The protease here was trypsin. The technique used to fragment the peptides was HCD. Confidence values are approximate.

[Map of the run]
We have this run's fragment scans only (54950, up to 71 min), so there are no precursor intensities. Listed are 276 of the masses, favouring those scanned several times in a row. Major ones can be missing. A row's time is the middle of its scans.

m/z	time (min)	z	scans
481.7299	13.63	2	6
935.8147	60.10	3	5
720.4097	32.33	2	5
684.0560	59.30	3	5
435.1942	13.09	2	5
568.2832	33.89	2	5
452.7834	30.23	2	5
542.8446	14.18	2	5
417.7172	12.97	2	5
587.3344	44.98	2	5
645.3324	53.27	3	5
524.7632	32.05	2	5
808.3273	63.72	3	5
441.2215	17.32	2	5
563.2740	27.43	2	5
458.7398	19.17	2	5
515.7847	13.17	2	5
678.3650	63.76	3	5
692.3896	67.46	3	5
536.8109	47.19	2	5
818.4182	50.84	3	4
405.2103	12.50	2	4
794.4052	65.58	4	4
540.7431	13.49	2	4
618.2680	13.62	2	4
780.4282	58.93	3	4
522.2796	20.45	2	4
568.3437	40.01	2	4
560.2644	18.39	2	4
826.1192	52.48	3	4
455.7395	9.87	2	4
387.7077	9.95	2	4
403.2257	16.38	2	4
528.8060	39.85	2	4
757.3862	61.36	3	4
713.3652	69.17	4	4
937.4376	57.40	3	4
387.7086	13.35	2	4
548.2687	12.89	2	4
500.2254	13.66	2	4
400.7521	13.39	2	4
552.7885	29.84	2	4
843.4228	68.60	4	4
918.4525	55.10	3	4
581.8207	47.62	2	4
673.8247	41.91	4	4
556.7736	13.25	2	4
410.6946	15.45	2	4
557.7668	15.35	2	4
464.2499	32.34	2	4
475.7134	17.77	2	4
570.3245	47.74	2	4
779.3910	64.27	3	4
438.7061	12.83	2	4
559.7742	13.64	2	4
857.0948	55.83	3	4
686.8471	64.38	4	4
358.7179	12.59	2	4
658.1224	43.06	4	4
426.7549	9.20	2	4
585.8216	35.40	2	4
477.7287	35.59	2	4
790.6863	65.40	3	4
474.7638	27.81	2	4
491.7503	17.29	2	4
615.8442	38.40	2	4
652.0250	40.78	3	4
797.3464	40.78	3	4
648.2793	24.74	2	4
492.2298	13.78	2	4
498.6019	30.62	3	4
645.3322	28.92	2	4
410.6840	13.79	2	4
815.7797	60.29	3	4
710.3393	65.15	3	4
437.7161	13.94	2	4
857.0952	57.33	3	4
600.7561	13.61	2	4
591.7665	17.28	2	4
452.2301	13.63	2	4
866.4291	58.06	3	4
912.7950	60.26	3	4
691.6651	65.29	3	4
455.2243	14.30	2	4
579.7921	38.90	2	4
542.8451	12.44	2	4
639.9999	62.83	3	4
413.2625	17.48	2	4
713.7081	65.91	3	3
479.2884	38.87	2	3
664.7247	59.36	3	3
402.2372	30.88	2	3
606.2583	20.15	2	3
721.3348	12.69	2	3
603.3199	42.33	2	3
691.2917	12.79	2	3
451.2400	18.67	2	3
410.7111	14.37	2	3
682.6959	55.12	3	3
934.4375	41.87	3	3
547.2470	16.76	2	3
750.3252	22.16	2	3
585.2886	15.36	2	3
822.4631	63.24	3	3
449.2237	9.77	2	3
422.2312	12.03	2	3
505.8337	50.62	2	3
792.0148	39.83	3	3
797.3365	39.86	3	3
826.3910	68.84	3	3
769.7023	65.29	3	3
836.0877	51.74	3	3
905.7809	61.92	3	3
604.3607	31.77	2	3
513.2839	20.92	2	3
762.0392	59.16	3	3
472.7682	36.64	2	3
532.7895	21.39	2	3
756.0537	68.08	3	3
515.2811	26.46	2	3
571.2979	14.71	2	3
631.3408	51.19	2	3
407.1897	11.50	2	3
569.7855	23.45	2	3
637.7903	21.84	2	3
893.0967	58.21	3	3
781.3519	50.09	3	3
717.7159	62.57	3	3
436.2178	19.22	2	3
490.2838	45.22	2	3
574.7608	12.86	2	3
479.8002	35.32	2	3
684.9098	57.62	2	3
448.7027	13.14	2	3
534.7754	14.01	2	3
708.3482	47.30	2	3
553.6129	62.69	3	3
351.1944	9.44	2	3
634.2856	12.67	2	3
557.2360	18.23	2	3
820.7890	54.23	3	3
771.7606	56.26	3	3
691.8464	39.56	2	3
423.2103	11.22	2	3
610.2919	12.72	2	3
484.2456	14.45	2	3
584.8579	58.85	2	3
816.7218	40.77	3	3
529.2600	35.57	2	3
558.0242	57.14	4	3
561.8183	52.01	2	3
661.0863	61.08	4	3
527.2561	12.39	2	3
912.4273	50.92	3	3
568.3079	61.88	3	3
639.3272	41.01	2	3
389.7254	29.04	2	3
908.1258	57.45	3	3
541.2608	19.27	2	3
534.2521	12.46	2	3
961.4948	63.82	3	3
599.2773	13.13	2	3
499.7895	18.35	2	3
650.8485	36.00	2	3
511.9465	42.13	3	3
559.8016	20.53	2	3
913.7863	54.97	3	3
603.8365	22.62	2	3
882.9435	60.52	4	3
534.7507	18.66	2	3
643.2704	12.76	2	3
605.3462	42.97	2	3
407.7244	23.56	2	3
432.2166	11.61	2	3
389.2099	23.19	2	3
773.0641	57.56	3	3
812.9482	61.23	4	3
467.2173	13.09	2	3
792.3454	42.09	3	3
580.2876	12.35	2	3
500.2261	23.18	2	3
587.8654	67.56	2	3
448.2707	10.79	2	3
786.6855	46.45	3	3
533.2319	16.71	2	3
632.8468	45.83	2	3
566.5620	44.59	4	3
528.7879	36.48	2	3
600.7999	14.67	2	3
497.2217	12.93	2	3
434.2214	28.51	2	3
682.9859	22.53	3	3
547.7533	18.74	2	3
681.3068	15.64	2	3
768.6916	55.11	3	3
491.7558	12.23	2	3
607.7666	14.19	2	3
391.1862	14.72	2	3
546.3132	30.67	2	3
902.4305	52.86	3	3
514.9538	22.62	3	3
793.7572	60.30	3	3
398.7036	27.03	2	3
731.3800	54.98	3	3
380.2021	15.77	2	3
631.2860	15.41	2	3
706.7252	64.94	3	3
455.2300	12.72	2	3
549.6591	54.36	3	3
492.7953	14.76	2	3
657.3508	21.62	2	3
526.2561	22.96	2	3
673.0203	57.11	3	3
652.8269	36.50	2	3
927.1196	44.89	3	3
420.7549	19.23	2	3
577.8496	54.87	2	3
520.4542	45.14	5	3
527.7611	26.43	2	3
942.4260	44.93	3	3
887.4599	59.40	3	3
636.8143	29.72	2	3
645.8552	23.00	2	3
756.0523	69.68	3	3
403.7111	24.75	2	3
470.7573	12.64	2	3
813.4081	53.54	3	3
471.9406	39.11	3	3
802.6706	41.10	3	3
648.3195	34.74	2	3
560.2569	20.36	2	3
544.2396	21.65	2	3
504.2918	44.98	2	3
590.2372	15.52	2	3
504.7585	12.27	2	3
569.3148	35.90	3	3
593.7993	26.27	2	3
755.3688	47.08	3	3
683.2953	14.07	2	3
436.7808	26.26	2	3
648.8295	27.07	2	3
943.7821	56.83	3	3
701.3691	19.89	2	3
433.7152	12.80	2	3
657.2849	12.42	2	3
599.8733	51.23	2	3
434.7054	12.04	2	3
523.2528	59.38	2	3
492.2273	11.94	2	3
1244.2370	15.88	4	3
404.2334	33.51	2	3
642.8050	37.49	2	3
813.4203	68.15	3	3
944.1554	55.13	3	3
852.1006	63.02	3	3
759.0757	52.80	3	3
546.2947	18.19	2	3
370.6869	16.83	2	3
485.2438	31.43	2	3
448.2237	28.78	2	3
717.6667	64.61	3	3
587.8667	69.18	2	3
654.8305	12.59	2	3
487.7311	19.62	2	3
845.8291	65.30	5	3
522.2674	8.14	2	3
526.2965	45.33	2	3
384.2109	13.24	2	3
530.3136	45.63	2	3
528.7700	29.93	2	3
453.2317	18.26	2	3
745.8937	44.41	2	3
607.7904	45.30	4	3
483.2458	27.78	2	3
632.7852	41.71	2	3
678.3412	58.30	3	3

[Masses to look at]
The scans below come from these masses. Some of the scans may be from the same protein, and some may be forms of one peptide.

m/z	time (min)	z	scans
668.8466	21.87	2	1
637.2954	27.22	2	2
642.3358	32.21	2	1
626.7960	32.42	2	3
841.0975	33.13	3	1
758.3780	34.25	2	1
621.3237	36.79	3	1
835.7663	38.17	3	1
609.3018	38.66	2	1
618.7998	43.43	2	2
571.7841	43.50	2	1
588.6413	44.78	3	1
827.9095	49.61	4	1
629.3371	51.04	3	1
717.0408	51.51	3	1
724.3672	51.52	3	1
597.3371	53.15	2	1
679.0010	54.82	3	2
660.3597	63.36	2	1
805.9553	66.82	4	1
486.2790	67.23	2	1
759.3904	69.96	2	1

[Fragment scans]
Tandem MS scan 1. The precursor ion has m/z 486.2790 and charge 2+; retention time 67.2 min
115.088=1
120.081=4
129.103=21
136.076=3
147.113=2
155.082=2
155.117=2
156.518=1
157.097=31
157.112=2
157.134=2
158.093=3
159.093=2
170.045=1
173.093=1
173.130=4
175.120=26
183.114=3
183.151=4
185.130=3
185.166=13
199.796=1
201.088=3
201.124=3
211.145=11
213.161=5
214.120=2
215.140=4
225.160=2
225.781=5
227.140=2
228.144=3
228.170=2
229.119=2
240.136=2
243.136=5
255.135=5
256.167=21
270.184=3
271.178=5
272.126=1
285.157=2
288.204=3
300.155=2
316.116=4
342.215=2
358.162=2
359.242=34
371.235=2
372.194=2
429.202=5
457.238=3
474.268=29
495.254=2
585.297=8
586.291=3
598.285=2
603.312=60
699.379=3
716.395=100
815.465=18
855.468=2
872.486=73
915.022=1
Annotation: 175.120 -> y1 +R | 288.204 -> y2 +L | 359.242 -> y3 +A | 716.395 -> y6 +VEE | 815.465 -> y7 +V | 872.486 -> y8 +G | 157.097 -> b2 +VG | 256.167 -> b3 +V | 158.093 -> y1-17 | 271.178 -> y2-17 | 342.215 -> y3-17 | 855.468 -> y8-17 | 129.103 -> a2 | 228.170 -> a3 | 157.134 -> internal-AL-28 | 173.093 -> internal-EA-28 | 185.130 -> internal-AL | 201.088 -> internal-EA | 201.124 -> internal-VE-28 | 229.119 -> internal-VE | 358.162 -> internal-VEE | 429.202 -> internal-VEEA
Peptide candidates:
- VGVVEEALR 45%
- VGVVEEAIR 45%

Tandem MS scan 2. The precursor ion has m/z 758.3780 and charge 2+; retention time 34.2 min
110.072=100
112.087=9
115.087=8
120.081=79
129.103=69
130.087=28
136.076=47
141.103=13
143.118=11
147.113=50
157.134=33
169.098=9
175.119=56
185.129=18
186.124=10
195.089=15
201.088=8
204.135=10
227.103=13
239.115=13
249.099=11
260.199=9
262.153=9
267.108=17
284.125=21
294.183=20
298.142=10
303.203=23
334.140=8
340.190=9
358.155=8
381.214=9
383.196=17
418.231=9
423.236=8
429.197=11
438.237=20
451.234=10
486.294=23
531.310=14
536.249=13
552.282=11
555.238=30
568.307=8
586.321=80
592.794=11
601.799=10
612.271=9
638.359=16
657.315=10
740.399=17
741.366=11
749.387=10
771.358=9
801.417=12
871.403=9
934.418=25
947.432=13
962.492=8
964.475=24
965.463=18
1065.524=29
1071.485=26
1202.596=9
Annotation: 147.113 -> y1 +K | 294.183 -> y2 +F | 381.214 -> y3 +S | 438.237 -> y4 +G | 638.359 -> y6 +SI | 801.417 -> y7 +Y | 964.475 -> y8 +Y | 1065.524 -> y9 +T | 1202.596 -> y10 +H | 601.799 -> y10^2 | 185.129 -> b2 +AL | 451.234 -> b4 +EH | 552.282 -> b5 +T | 129.103 -> y1-18 | 130.087 -> y1-17 | 592.794 -> y10-18^2 | 657.315 -> y11-18^2 | 947.432 -> b8-18 | 157.134 -> a2 | 423.236 -> a4 | 749.387 -> p-18^2 | 239.115 -> internal-HT | 249.099 -> internal-EH-18 | 267.108 -> internal-EH | 110.072 -> immonium H | 120.081 -> immonium F | 136.076 -> immonium Y
Peptide candidates:
- ALEHTYYSIGSFK 99%

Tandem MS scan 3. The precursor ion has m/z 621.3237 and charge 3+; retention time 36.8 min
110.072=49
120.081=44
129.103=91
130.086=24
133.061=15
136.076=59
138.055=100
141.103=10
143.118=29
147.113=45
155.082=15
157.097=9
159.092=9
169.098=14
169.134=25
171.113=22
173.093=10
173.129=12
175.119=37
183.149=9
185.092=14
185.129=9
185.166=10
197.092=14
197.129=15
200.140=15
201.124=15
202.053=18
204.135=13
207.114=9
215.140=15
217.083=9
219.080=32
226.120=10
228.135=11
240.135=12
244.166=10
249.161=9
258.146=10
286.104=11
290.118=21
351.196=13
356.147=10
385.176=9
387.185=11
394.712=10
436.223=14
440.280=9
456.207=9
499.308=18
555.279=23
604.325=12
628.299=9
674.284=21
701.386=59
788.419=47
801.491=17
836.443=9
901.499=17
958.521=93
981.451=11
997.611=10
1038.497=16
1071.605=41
Annotation: 147.113 -> y1 +K | 604.325 -> y5 | 701.386 -> y6 +P | 351.196 -> y6^2 | 788.419 -> y7 +S | 394.712 -> y7^2 | 901.499 -> y8 +L | 958.521 -> y9 +G | 1071.605 -> y10 +L | 219.080 -> b2 +AM(ox) | 290.118 -> b3 +A | 129.103 -> y1-18 | 130.086 -> y1-17 | 155.082 -> b2-64 | 226.120 -> b3-64 | 674.284 -> b7-18 | 240.135 -> internal-GLS-18 | 258.146 -> internal-GLS | 356.147 -> internal-PEE | 387.185 -> internal-AVDT | 555.279 -> internal-PEEAK
Peptide candidates:
- AM(ox)AVDTSVLGLSPEEAKK 99%

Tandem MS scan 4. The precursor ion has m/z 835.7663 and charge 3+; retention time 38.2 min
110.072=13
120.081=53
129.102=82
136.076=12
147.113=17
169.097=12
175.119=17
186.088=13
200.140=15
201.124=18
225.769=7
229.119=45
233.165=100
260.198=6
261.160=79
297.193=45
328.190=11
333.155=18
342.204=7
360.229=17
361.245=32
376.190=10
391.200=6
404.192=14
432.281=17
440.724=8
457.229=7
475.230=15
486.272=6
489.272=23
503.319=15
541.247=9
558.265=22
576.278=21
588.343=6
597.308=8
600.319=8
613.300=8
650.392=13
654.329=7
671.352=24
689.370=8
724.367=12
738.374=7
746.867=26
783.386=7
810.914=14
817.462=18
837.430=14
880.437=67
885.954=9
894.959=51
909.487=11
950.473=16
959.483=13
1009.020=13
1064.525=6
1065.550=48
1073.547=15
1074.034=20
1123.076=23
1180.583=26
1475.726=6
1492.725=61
Annotation: 175.119 -> y1 +R | 783.386 -> y7 | 880.437 -> y8 +P | 440.724 -> y8^2 | 1065.550 -> y10 +GK | 1180.583 -> y11 +N(deam) | 1492.725 -> y14 +PSQ | 746.867 -> y14^2 | 810.914 -> y15^2 +K | 894.959 -> y17^2 +PA | 959.483 -> y18^2 +E | 1009.020 -> y19^2 +V | 1073.547 -> y20^2 +E | 1123.076 -> y21^2 +V | 261.160 -> b2 +FI | 360.229 -> b3 +V | 489.272 -> b4 +E | 588.343 -> b5 +V | 837.430 -> y16-18^2 | 885.954 -> y17-18^2 | 950.473 -> y18-18^2 | 1064.525 -> y20-18^2 | 233.165 -> a2 | 169.097 -> internal-PA | 200.140 -> internal-AK | 201.124 -> internal-VE-28 | 229.119 -> internal-VE | 297.193 -> internal-PAK | 328.190 -> internal-VEV | 342.204 -> internal-IVE | 391.200 -> internal-GAVY | 457.229 -> internal-VEVE | 613.300 -> internal-PSQN(deam)GK | 120.081 -> immonium F | 136.076 -> immonium Y
Peptide candidates:
- FIVEVEPAKPSQN(deam)GKPSMGAVYR 99%

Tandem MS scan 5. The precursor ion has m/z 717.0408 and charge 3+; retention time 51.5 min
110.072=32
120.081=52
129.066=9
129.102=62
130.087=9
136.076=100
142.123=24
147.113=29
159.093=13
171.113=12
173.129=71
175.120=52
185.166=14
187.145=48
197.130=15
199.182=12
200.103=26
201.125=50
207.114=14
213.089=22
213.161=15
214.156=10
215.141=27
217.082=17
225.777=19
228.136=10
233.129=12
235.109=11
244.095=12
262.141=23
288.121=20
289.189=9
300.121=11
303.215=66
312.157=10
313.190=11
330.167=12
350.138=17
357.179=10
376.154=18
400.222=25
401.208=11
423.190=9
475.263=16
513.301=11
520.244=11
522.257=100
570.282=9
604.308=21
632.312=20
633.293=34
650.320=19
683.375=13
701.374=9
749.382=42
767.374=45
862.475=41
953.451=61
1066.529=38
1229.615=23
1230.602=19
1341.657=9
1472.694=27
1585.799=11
Annotation: 147.113 -> y1 +K | 262.141 -> y2 +D | 522.257 -> y4 +PY | 650.320 -> y5 +Q | 749.382 -> y6 +V | 862.475 -> y7 +L | 201.125 -> b2 +SI | 400.222 -> b4 +AQ | 513.301 -> b5 +I | 701.374 -> b7 +ST | 129.102 -> y1-18 | 130.087 -> y1-17 | 632.312 -> y5-18 | 633.293 -> y5-17 | 683.375 -> b7-18 | 173.129 -> a2 | 300.121 -> internal-PDS | 313.190 -> internal-IAQ | 376.154 -> internal-PYD | 136.076 -> immonium Y
Peptide candidates:
- SIAQISTPDSSSILVQPYDK 99%
Likely also present: ITDAYLDQYLWYEGDKR, charge 3, m/z 717.02; its peaks: 175.120 -> y1 | 215.141 -> b2 | 303.215 -> y2 | 330.167 -> b3 | 475.263 -> y4 | 604.308 -> y5 | 767.374 -> y6 | 953.451 -> y7 | 1066.529 -> y8 | 1472.694 -> y11

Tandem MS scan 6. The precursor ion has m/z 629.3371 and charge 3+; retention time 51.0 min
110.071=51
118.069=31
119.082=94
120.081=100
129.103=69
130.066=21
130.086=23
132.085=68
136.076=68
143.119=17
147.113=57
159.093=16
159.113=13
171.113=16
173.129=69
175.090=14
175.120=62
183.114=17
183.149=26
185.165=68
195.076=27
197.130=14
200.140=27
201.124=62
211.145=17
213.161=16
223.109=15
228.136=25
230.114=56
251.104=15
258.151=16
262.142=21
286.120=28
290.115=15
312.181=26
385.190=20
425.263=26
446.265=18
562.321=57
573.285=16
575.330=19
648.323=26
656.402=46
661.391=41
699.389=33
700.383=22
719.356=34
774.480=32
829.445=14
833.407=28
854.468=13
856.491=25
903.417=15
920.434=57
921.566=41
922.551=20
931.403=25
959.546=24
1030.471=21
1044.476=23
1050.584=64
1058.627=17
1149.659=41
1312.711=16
Annotation: 175.120 -> y1 +R | 312.181 -> y2 +H | 425.263 -> y3 +I | 562.321 -> y4 +H | 661.391 -> y5 +V | 774.480 -> y6 +L | 1050.584 -> y8 +EF | 1149.659 -> y9 +V | 575.330 -> y9^2 | 1312.711 -> y10 +Y | 700.383 -> y11^2 +S | 230.114 -> b2 +TQ | 110.071 -> immonium H | 120.081 -> immonium F | 136.076 -> immonium Y
Peptide candidates:
- TQSGLSYVEFLVHIHR 99%

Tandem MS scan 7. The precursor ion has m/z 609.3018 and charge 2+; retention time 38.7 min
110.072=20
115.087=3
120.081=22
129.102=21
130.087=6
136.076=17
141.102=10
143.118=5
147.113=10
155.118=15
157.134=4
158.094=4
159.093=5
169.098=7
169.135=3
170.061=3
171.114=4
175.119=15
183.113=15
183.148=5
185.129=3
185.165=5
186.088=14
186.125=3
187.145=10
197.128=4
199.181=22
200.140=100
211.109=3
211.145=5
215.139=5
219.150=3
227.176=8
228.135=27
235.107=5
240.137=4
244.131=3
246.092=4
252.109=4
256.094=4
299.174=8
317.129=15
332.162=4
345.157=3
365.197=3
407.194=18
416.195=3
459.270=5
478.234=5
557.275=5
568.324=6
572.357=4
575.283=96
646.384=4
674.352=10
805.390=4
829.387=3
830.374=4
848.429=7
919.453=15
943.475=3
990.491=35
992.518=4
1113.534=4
Annotation: 147.113 -> y1 +K | 244.131 -> y2 +D(-h2o) | 407.194 -> y3 +Y | 478.234 -> y4 +A | 575.283 -> y5 +P | 674.352 -> y6 +V | 805.390 -> y7 +M | 990.491 -> y9 +AN | 228.135 -> b2 +NI | 299.174 -> b3 +A | 129.102 -> y1-18 | 130.087 -> y1-17 | 557.275 -> y5-18 | 211.109 -> b2-17 | 200.140 -> a2 | 141.102 -> internal-PA-28 | 157.134 -> internal-IA-28 | 158.094 -> internal-AN-28 | 169.098 -> internal-PA | 169.135 -> internal-VP-28 | 185.129 -> internal-IA | 186.088 -> internal-AN | 197.128 -> internal-VP | 235.107 -> internal-AY | 246.092 -> internal-NM | 317.129 -> internal-ANM | 332.162 -> internal-PAY | 416.195 -> internal-ANMV | 136.076 -> immonium Y
Peptide candidates:
- NIANMVPAYD(-h2o)K 90%

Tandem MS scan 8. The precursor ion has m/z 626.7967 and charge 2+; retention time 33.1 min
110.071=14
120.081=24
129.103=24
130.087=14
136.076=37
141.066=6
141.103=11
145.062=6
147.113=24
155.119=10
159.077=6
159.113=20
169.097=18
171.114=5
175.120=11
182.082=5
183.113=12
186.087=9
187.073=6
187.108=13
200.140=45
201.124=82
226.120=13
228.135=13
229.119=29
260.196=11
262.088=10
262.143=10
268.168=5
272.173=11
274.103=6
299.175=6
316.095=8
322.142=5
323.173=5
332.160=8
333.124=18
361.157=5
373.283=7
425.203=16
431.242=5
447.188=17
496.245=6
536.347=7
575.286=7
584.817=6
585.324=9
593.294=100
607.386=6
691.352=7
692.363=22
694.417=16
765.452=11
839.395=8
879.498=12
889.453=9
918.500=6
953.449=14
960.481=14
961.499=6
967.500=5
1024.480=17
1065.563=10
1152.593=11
Annotation: 147.113 -> y1 +K | 262.143 -> y2 +D | 425.203 -> y3 +Y | 496.245 -> y4 +A | 593.294 -> y5 +P | 692.363 -> y6 +V | 839.395 -> y7 +M(ox) | 953.449 -> y8 +N | 1024.480 -> y9 +A | 229.119 -> b2 +N(deam)I | 129.103 -> y1-18 | 130.087 -> y1-17 | 575.286 -> y5-18 | 960.481 -> y9-64 | 201.124 -> a2 | 141.103 -> internal-PA-28 | 169.097 -> internal-PA | 186.087 -> internal-AN | 262.088 -> internal-NM(ox) | 268.168 -> internal-VPA | 299.175 -> internal-IAN | 332.160 -> internal-PAY | 333.124 -> internal-ANM(ox) | 361.157 -> internal-NM(ox)V | 447.188 -> internal-PAYD | 136.076 -> immonium Y
Peptide candidates:
- N(deam)IANM(ox)VPAYDK 95%

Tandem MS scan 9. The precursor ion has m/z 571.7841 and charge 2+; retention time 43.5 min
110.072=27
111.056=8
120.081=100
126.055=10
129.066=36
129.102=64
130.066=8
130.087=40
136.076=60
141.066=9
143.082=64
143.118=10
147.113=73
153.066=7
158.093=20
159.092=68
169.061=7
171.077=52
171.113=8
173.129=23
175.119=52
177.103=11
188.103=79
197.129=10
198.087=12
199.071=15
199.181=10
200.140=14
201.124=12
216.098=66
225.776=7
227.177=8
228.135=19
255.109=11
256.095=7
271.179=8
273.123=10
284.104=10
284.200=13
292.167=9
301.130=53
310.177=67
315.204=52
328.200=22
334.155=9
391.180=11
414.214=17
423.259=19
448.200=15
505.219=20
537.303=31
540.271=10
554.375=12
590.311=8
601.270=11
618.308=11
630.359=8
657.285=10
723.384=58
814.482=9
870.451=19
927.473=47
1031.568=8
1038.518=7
Annotation: 147.113 -> y1 +K | 310.177 -> y2 +Y | 423.259 -> y3 +I | 537.303 -> y4 +N | 723.384 -> y5 +W | 870.451 -> y6 +F | 927.473 -> y7 +G | 216.098 -> b2 +QS | 273.123 -> b3 +G | 129.102 -> y1-18 | 130.087 -> y1-17 | 292.167 -> y2-18 | 198.087 -> b2-18 | 199.071 -> b2-17 | 255.109 -> b3-18 | 256.095 -> b3-17 | 188.103 -> a2 | 200.140 -> internal-NI-28 | 228.135 -> internal-NI | 301.130 -> internal-WN | 334.155 -> internal-FW | 391.180 -> internal-GFW | 414.214 -> internal-WNI | 448.200 -> internal-FWN | 505.219 -> internal-GFWN | 120.081 -> immonium F | 136.076 -> immonium Y | 159.092 -> immonium W
Peptide candidates:
- QSGFWNIYK 85%
- NTGFWNIYK 5%

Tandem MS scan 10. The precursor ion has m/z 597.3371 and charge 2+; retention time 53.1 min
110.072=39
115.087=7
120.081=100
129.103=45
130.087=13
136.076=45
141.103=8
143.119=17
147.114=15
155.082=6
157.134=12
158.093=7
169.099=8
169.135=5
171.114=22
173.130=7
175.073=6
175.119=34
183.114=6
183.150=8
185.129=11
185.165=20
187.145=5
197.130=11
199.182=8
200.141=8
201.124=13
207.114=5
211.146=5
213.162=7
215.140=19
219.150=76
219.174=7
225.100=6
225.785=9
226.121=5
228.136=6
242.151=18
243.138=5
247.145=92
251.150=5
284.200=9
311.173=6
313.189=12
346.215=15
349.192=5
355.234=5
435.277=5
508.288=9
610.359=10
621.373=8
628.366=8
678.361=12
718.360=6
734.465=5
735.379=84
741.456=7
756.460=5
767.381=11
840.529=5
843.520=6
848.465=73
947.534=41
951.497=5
Annotation: 175.119 -> y1 +R | 435.277 -> y3 +IF | 311.173 -> y5^2 +GE | 678.361 -> y6 +G | 735.379 -> y7 +G | 848.465 -> y8 +I | 947.534 -> y9 +V | 247.145 -> b2 +VF | 346.215 -> b3 +V | 158.093 -> y1-17 | 718.360 -> y7-17 | 219.150 -> a2 | 143.119 -> internal-IG-28 | 171.114 -> internal-IG | 185.165 -> internal-VI-28 | 213.162 -> internal-VI | 228.136 -> internal-IGG | 120.081 -> immonium F
Peptide candidates:
- VFVIGGGEIFR 99%

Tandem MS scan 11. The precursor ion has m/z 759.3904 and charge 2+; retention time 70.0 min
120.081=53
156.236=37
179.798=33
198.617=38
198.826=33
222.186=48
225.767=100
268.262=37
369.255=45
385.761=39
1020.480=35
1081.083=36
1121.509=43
Annotation: 1020.480 -> y8 | 369.255 -> b3 +RLV
Peptide candidates:
- RLVESTNEEERR 40%

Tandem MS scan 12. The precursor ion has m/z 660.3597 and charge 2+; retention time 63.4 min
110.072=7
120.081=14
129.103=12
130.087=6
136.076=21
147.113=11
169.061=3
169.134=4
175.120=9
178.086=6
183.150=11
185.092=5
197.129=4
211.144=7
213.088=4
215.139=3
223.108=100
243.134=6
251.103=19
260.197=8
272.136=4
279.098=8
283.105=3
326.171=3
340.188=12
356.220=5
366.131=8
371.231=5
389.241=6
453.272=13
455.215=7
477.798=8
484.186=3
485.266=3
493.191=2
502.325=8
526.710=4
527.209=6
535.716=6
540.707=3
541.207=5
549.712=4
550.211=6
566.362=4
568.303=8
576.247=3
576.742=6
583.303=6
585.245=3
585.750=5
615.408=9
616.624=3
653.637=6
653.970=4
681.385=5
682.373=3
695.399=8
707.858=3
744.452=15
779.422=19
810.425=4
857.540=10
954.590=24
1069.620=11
Annotation: 147.113 -> y1 +K | 260.197 -> y2 +L | 389.241 -> y3 +E | 502.325 -> y4 +I | 615.408 -> y5 +L | 744.452 -> y6 +E | 857.540 -> y7 +L | 954.590 -> y8 +P | 477.798 -> y8^2 | 1069.620 -> y9 +D | 251.103 -> b2 +SY | 366.131 -> b3 +D | 129.103 -> y1-18 | 130.087 -> y1-17 | 371.231 -> y3-18 | 223.108 -> a2 | 183.150 -> internal-PL-28 | 185.092 -> internal-DP-28 | 211.144 -> internal-PL | 213.088 -> internal-DP | 215.139 -> internal-LE-28 | 243.134 -> internal-LE | 279.098 -> internal-YD | 326.171 -> internal-DPL | 340.188 -> internal-PLE | 356.220 -> internal-LEL | 453.272 -> internal-PLEL | 455.215 -> internal-DPLE | 485.266 -> internal-ELIE | 695.399 -> internal-PLELIE | 136.076 -> immonium Y
Peptide candidates:
- SYDPLELIELK 99%

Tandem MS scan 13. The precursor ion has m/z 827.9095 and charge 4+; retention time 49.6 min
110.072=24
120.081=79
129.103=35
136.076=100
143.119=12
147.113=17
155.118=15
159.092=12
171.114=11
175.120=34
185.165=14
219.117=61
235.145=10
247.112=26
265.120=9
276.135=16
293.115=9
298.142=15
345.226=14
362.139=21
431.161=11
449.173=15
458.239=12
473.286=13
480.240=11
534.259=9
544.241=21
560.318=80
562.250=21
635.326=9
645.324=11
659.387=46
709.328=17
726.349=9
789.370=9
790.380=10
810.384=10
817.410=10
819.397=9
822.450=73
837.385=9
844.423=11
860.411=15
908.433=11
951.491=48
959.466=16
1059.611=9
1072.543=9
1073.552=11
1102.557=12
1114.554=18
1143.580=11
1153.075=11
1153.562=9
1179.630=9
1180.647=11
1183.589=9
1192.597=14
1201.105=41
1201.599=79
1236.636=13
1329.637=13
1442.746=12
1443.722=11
Annotation: 175.120 -> y1 +R | 345.226 -> y3 +GL | 473.286 -> y4 +Q | 560.318 -> y5 +S | 659.387 -> y6 +V | 822.450 -> y7 +Y | 951.491 -> y8 +E | 1114.554 -> y9 +Y | 1201.599 -> y10 +S | 1329.637 -> y11 +Q | 1442.746 -> y12 +L | 1073.552 -> y19^2 | 1201.105 -> y22^2 +PTG | 1236.636 -> y23^2 +A | 247.112 -> b2 +M(ox)V | 362.139 -> b3 +D | 449.173 -> b4 +S | 562.250 -> b5 +L | 709.328 -> b6 +F | 837.385 -> b7 +Q | 908.433 -> b8 +A | 1183.589 -> y10-18 | 1143.580 -> y21-18^2 | 1192.597 -> y22-17^2 | 298.142 -> b3-64 | 431.161 -> b4-18 | 544.241 -> b5-18 | 645.324 -> b6-64 | 844.423 -> b8-64 | 219.117 -> a2 | 534.259 -> a5 | 143.119 -> internal-AV-28 | 171.114 -> internal-AV | 265.120 -> internal-YE-28 | 276.135 -> internal-FQ | 293.115 -> internal-YE | 110.072 -> immonium H | 120.081 -> immonium F | 136.076 -> immonium Y
Peptide candidates:
- M(ox)VDSLFQAPTGTGTHHAVLQSYEYVSQGLR 99%

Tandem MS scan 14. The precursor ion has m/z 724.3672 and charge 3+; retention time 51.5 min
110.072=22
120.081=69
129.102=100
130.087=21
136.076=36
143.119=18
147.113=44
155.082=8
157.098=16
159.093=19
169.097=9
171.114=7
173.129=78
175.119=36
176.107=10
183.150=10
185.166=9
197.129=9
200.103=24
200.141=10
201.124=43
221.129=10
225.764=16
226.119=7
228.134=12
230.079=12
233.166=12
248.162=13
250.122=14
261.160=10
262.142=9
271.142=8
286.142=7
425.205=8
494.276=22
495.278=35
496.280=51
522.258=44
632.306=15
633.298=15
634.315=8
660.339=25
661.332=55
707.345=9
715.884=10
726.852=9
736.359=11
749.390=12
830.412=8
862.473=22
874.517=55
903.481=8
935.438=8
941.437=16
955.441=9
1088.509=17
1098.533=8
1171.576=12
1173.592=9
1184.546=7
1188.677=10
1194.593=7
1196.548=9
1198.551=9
Annotation: 147.113 -> y1 +K | 262.142 -> y2 +D | 425.205 -> y3 +Y | 522.258 -> y4 +P | 749.390 -> y6 +VQ | 862.473 -> y7 +L | 201.124 -> b2 +SI | 935.438 -> b9 | 1196.548 -> b12 +SSS | 129.102 -> y1-18 | 130.087 -> y1-17 | 632.306 -> y5-18 | 633.298 -> y5-17 | 726.852 -> y13-18^2 | 496.280 -> b5-17 | 173.129 -> a2 | 286.142 -> internal-STP | 136.076 -> immonium Y
Peptide candidates:
- SIAQISTPDSSSILVQPYDK plus a sodium ion in place of a proton (+21.982 Da), site not determined 40%

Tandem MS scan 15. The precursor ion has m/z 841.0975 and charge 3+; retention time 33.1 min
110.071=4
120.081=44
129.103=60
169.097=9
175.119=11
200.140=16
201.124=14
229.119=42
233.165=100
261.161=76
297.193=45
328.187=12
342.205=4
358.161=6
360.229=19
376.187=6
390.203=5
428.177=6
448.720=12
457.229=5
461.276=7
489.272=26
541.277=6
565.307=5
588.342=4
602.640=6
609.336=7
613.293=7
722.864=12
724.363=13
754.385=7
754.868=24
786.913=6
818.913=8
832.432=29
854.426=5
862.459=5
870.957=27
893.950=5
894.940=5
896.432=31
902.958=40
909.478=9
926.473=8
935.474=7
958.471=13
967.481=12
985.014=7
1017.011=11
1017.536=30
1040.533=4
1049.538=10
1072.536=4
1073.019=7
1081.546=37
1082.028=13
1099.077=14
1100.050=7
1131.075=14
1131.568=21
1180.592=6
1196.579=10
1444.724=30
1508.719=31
Against scan 4, the neutral mass is about 15.99 Da heavier. The peaks in common include that scan's b2, b3, b4, b5 and y1. Moved by the same mass, divided by the ion's charge: that scan's y8 to 896.432, y8^2 to 448.720, y10 to 1081.546, y11 to 1196.579, y14 to 1508.719.
Annotation: 175.119 -> y1 +R | 565.307 -> y5 | 896.432 -> y8 +PSM(ox) | 448.720 -> y8^2 | 1081.546 -> y10 +GK | 541.277 -> y10^2 | 1196.579 -> y11 +N(deam) | 1508.719 -> y14 +PSQ | 754.868 -> y14^2 | 818.913 -> y15^2 +K | 854.426 -> y16^2 +A | 902.958 -> y17^2 +P | 967.481 -> y18^2 +E | 1017.011 -> y19^2 +V | 1131.075 -> y21^2 +VE | 754.385 -> y21^3 | 261.161 -> b2 +FI | 360.229 -> b3 +V | 489.272 -> b4 +E | 588.342 -> b5 +V | 832.432 -> y8-64 | 1444.724 -> y14-64 | 722.864 -> y14-64^2 | 786.913 -> y15-64^2 | 870.957 -> y17-64^2 | 893.950 -> y17-18^2 | 935.474 -> y18-64^2 | 958.471 -> y18-18^2 | 985.014 -> y19-64^2 | 1072.536 -> y20-18^2 | 1073.019 -> y20-17^2 | 1099.077 -> y21-64^2 | 233.165 -> a2 | 461.276 -> a4 | 169.097 -> internal-PA | 200.140 -> internal-AK | 201.124 -> internal-VE-28 | 229.119 -> internal-VE | 297.193 -> internal-PAK | 328.187 -> internal-VEV | 342.205 -> internal-IVE | 358.161 -> internal-EVE | 428.177 -> internal-PSQN(deam) | 457.229 -> internal-VEVE | 609.336 -> internal-PAKPSQ | 613.293 -> internal-PSQN(deam)GK | 120.081 -> immonium F | 1131.568 -> y21^2+i
Peptide candidates:
- FIVEVEPAKPSQN(deam)GKPSM(ox)GAVYR 95%

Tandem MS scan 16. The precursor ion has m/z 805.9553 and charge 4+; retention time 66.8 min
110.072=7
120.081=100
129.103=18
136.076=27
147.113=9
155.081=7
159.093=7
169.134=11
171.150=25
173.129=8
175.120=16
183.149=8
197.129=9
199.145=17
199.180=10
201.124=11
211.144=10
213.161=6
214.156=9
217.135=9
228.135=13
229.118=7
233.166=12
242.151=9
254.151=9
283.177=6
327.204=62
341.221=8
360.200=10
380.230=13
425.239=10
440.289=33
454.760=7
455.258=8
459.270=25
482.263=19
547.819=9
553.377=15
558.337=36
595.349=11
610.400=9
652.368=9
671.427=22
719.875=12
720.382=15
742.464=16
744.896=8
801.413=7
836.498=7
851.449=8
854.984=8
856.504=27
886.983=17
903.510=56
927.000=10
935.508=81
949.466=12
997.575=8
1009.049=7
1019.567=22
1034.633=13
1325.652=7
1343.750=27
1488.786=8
Annotation: 175.120 -> y1 +R | 360.200 -> y3 +QG | 459.270 -> y4 +V | 558.337 -> y5 +V | 671.427 -> y6 +L | 742.464 -> y7 +A | 856.504 -> y8 +N | 1019.567 -> y9 +Y | 1343.750 -> y12 +PNI | 886.983 -> y16^2 | 935.508 -> y17^2 +P | 1009.049 -> y18^2 +F | 199.145 -> b2 +VV | 327.204 -> b3 +Q | 440.289 -> b4 +I | 553.377 -> b5 +I | 610.400 -> b6 +G | 1034.633 -> b10 | 854.984 -> y16-64^2 | 903.510 -> y17-64^2 | 927.000 -> y17-17^2 | 171.150 -> a2 | 155.081 -> internal-GP | 169.134 -> internal-PV-28 | 197.129 -> internal-PV | 201.124 -> internal-LD-28 | 213.161 -> internal-VL | 214.156 -> internal-QI-28 | 228.135 -> internal-VQ | 229.118 -> internal-LD | 242.151 -> internal-QI | 254.151 -> internal-GPV | 283.177 -> internal-PGK | 341.221 -> internal-VQI | 380.230 -> internal-PPGK | 425.239 -> internal-PVLD | 595.349 -> internal-PVLDVA | 120.081 -> immonium F | 136.076 -> immonium Y
Peptide candidates:
- VVQIIGPVLDVAFPPGKM(ox)PNIYNALVVQGR 99%

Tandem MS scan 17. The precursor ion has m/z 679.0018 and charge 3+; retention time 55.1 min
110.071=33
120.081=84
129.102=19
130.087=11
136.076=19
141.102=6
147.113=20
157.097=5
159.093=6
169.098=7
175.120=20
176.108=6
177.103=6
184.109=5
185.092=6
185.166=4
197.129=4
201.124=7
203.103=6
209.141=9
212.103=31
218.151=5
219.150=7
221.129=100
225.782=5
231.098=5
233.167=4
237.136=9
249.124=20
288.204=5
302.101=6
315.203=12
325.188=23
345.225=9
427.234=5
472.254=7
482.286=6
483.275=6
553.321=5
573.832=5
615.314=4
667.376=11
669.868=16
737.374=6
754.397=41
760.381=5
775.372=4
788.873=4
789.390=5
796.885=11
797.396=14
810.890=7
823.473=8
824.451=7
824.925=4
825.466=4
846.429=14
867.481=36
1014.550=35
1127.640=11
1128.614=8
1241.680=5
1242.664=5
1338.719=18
Annotation: 175.120 -> y1 +R | 288.204 -> y2 +I | 345.225 -> y3 +G | 482.286 -> y4 +H | 553.321 -> y5 +A | 754.397 -> y7 +SN | 867.481 -> y8 +I | 1014.550 -> y9 +F | 1127.640 -> y10 +L | 1241.680 -> y11 +N | 1338.719 -> y12 +P | 669.868 -> y12^2 | 249.124 -> b2 +TF | 737.374 -> y7-17 | 221.129 -> a2 | 184.109 -> internal-PN-28 | 201.124 -> internal-IS | 212.103 -> internal-PN | 302.101 -> internal-EDG | 325.188 -> internal-PNL | 472.254 -> internal-FPNL | 110.071 -> immonium H | 120.081 -> immonium F
Peptide candidates:
- TFEDGFPNLFISNAHGIR 99%

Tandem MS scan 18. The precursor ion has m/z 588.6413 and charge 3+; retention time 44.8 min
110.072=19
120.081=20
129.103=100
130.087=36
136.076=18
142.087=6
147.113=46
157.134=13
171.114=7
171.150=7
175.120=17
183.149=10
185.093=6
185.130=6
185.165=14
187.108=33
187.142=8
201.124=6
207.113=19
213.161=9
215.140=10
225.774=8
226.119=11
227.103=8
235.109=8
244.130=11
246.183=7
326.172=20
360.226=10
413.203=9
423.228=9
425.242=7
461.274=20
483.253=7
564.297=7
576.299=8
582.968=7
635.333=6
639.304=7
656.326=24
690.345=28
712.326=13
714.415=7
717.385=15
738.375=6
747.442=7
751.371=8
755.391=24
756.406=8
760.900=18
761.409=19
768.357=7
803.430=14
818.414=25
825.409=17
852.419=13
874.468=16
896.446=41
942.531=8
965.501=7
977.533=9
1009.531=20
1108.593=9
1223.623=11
Annotation: 147.113 -> y1 +K | 246.183 -> y2 +V | 360.226 -> y4 +GG | 461.274 -> y5 +T | 712.326 -> y7 +ND(na) | 825.409 -> y8 +I | 413.203 -> y8^2 | 896.446 -> y9 +A | 1009.531 -> y10 +I | 1108.593 -> y11 +V | 1223.623 -> y12 +D | 717.385 -> y14^2 +PL | 760.900 -> y15^2 +S | 818.414 -> y16^2 +D | 244.130 -> b2 +KD | 656.326 -> b6 | 755.391 -> b7 +V | 129.103 -> y1-18 | 130.087 -> y1-17 | 226.119 -> b2-18 | 227.103 -> b2-17 | 639.304 -> b6-17 | 738.375 -> b7-17 | 751.371 -> b15-17^2 | 582.968 -> p-17^3 | 157.134 -> internal-IA-28 | 185.093 -> internal-SP | 185.130 -> internal-IA | 185.165 -> internal-VI-28 | 213.161 -> internal-VI | 326.172 -> internal-PLD | 425.242 -> internal-PLDV
Peptide candidates:
- KDSPLDVIAINDTGGVK plus a sodium ion in place of a proton (+21.982 Da), site not determined 90%

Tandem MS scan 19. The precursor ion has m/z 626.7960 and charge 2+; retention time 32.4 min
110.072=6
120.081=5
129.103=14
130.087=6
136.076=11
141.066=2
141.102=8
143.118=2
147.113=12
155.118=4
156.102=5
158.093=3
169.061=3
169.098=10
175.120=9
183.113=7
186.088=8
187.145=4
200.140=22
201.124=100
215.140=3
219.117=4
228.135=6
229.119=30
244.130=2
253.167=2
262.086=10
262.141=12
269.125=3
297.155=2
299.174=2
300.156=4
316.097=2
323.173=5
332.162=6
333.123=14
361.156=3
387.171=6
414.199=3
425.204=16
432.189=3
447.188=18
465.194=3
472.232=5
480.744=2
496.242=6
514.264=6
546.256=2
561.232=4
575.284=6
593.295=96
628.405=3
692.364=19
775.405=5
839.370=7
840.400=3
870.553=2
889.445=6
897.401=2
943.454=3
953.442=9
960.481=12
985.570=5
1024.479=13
The same precursor as scan 8. Shared peaks include scan 8's y1, y2, y3, y4, y5, y6, y8 and y9.
Annotation: 147.113 -> y1 +K | 262.141 -> y2 +D | 425.204 -> y3 +Y | 496.242 -> y4 +A | 593.295 -> y5 +P | 692.364 -> y6 +V | 953.442 -> y8 +NM(ox) | 1024.479 -> y9 +A | 229.119 -> b2 +N(deam)I | 300.156 -> b3 +A | 414.199 -> b4 +N | 561.232 -> b5 +M(ox) | 129.103 -> y1-18 | 130.087 -> y1-17 | 244.130 -> y2-18 | 575.284 -> y5-18 | 775.405 -> y7-64 | 889.445 -> y8-64 | 960.481 -> y9-64 | 201.124 -> a2 | 141.102 -> internal-PA-28 | 158.093 -> internal-AN-28 | 169.098 -> internal-PA | 186.088 -> internal-AN | 262.086 -> internal-NM(ox) | 299.174 -> internal-IAN | 332.162 -> internal-PAY | 333.123 -> internal-ANM(ox) | 361.156 -> internal-NM(ox)V | 432.189 -> internal-ANM(ox)V | 447.188 -> internal-PAYD | 136.076 -> immonium Y
Peptide candidates:
- N(deam)IANM(ox)VPAYDK 99%

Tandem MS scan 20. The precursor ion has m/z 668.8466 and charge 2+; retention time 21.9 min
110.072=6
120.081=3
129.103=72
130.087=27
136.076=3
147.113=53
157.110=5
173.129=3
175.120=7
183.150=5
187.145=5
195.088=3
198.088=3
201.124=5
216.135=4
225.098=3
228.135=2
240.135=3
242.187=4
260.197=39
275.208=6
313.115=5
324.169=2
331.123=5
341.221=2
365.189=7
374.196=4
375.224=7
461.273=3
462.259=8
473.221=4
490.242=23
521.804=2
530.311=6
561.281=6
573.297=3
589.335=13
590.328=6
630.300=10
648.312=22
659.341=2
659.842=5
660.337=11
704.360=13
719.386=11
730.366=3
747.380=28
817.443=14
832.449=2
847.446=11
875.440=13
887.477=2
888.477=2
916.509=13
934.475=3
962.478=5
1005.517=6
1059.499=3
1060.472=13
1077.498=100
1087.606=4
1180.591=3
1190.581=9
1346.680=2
Annotation: 147.113 -> y1 +K | 260.197 -> y2 +I | 375.224 -> y3 +D | 462.259 -> y4 +S | 847.446 -> y8 | 1180.591 -> y11 +FAD | 490.242 -> b4 | 561.281 -> b5 +A | 648.312 -> b6 +S | 747.380 -> b7 +V | 374.196 -> b7^2 | 875.440 -> b8 +Q | 962.478 -> b9 +S | 1077.498 -> b10 +D | 1190.581 -> b11 +I | 129.103 -> y1-18 | 130.087 -> y1-17 | 242.187 -> y2-18 | 630.300 -> b6-18 | 365.189 -> b7-18^2 | 1060.472 -> b10-17 | 719.386 -> a7 | 934.475 -> a9 | 659.842 -> p-18^2 | 660.337 -> p-17^2 | 228.135 -> internal-VQ | 313.115 -> internal-QSD-18 | 331.123 -> internal-QSD | 120.081 -> immonium F
Peptide candidates:
- RFADASVQSDIK 99%

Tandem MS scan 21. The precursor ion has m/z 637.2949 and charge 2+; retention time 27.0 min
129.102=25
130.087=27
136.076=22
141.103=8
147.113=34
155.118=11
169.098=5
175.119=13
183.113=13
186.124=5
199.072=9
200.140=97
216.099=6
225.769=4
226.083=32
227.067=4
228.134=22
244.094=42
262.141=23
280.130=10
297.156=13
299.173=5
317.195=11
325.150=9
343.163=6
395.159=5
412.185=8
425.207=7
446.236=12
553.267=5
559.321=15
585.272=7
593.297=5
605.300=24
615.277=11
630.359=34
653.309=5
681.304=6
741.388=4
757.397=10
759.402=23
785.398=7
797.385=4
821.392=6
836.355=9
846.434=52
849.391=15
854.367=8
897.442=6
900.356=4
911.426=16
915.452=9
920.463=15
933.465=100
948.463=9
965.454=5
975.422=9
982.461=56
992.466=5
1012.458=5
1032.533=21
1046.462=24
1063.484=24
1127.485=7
Annotation: none made
Peptide candidates: no peptide assigned

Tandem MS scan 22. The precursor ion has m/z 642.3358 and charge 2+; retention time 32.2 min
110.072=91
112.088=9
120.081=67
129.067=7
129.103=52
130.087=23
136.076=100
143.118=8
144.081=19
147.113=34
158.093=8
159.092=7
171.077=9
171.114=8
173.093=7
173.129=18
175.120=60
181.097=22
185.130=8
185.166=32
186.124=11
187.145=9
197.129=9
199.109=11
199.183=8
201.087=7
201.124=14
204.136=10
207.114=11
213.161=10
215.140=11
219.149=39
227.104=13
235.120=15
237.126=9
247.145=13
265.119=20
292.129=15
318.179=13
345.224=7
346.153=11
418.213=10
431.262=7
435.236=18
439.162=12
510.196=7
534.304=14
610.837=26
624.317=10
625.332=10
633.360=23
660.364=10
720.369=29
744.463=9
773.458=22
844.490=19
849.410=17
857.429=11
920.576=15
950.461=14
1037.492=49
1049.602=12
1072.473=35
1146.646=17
Annotation: 147.113 -> y1 +K | 204.136 -> y2 +G | 318.179 -> y3 +N | 431.262 -> y4 +L | 744.463 -> y7 +SLI | 292.129 -> b2 +YQ | 439.162 -> b3 +M(ox) | 129.103 -> y1-18 | 130.087 -> y1-17 | 186.124 -> y2-18 | 136.076 -> immonium Y
Peptide candidates:
- YQM(ox)TSLILNGK 99%
Likely also present: DADHALLSDVAR, charge 2, m/z 641.82; its peaks: 175.120 -> y1 | 345.224 -> y3 | 510.196 -> b5 | 773.458 -> y7 | 844.490 -> y8 | 1037.492 -> b10

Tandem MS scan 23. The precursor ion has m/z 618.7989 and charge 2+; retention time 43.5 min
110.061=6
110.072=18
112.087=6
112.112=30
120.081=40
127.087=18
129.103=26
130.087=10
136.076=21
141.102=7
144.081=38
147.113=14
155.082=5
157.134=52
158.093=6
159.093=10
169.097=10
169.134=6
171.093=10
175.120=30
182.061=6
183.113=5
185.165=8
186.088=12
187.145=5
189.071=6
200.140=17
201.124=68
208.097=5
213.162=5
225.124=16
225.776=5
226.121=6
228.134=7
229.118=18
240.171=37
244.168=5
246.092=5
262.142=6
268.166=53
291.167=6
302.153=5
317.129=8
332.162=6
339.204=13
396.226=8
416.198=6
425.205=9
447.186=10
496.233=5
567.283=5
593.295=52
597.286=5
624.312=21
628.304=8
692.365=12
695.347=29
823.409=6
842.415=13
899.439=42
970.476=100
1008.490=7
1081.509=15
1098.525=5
Compared with scan 19, the neutral mass is about 15.99 Da lighter. Shared peaks include that scan's b2, y1, y2, y3, y4, y5 and y6. Moved by the same mass: scan 19's y9 to 1008.490.
Annotation: 147.113 -> y1 +K | 262.142 -> y2 +D | 425.205 -> y3 +Y | 496.233 -> y4 +A | 593.295 -> y5 +P | 692.365 -> y6 +V | 823.409 -> y7 +M | 1008.490 -> y9 +AN | 229.118 -> b2 +N(deam)I | 129.103 -> y1-18 | 130.087 -> y1-17 | 201.124 -> a2 | 268.166 -> internal-VPA | 317.129 -> internal-ANM | 332.162 -> internal-PAY | 416.198 -> internal-ANMV | 447.186 -> internal-PAYD | 136.076 -> immonium Y
Peptide candidates:
- N(deam)IANMVPAYDK 98%

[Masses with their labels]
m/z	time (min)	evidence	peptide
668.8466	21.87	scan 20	RFADASVQSDIK
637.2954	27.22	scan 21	not assigned
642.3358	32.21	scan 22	YQM(ox)TSLILNGK
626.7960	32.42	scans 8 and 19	N(deam)IANM(ox)VPAYDK
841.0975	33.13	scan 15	FIVEVEPAKPSQN(deam)GKPSM(ox)GAVYR
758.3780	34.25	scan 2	ALEHTYYSIGSFK
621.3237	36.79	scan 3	AM(ox)AVDTSVLGLSPEEAKK
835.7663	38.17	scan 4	FIVEVEPAKPSQN(deam)GKPSMGAVYR
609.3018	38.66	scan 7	NIANMVPAYD(-h2o)K
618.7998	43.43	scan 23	N(deam)IANMVPAYDK
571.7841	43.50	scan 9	QSGFWNIYK
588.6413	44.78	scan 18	KDSPLDVIAINDTGGVK with a sodium ion in place of a proton (+21.982 Da) (unlocalised)
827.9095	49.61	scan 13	M(ox)VDSLFQAPTGTGTHHAVLQSYEYVSQGLR
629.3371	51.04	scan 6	TQSGLSYVEFLVHIHR
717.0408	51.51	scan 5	SIAQISTPDSSSILVQPYDK
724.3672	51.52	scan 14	SIAQISTPDSSSILVQPYDK with a sodium ion in place of a proton (+21.982 Da) (unlocalised) (only a guess)
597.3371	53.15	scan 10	VFVIGGGEIFR
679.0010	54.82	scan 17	TFEDGFPNLFISNAHGIR
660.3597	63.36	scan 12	SYDPLELIELK
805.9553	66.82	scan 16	VVQIIGPVLDVAFPPGKM(ox)PNIYNALVVQGR
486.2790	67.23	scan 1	VGVVEEALR (I or L uncertain)
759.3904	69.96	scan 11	RLVESTNEEERR (only a guess)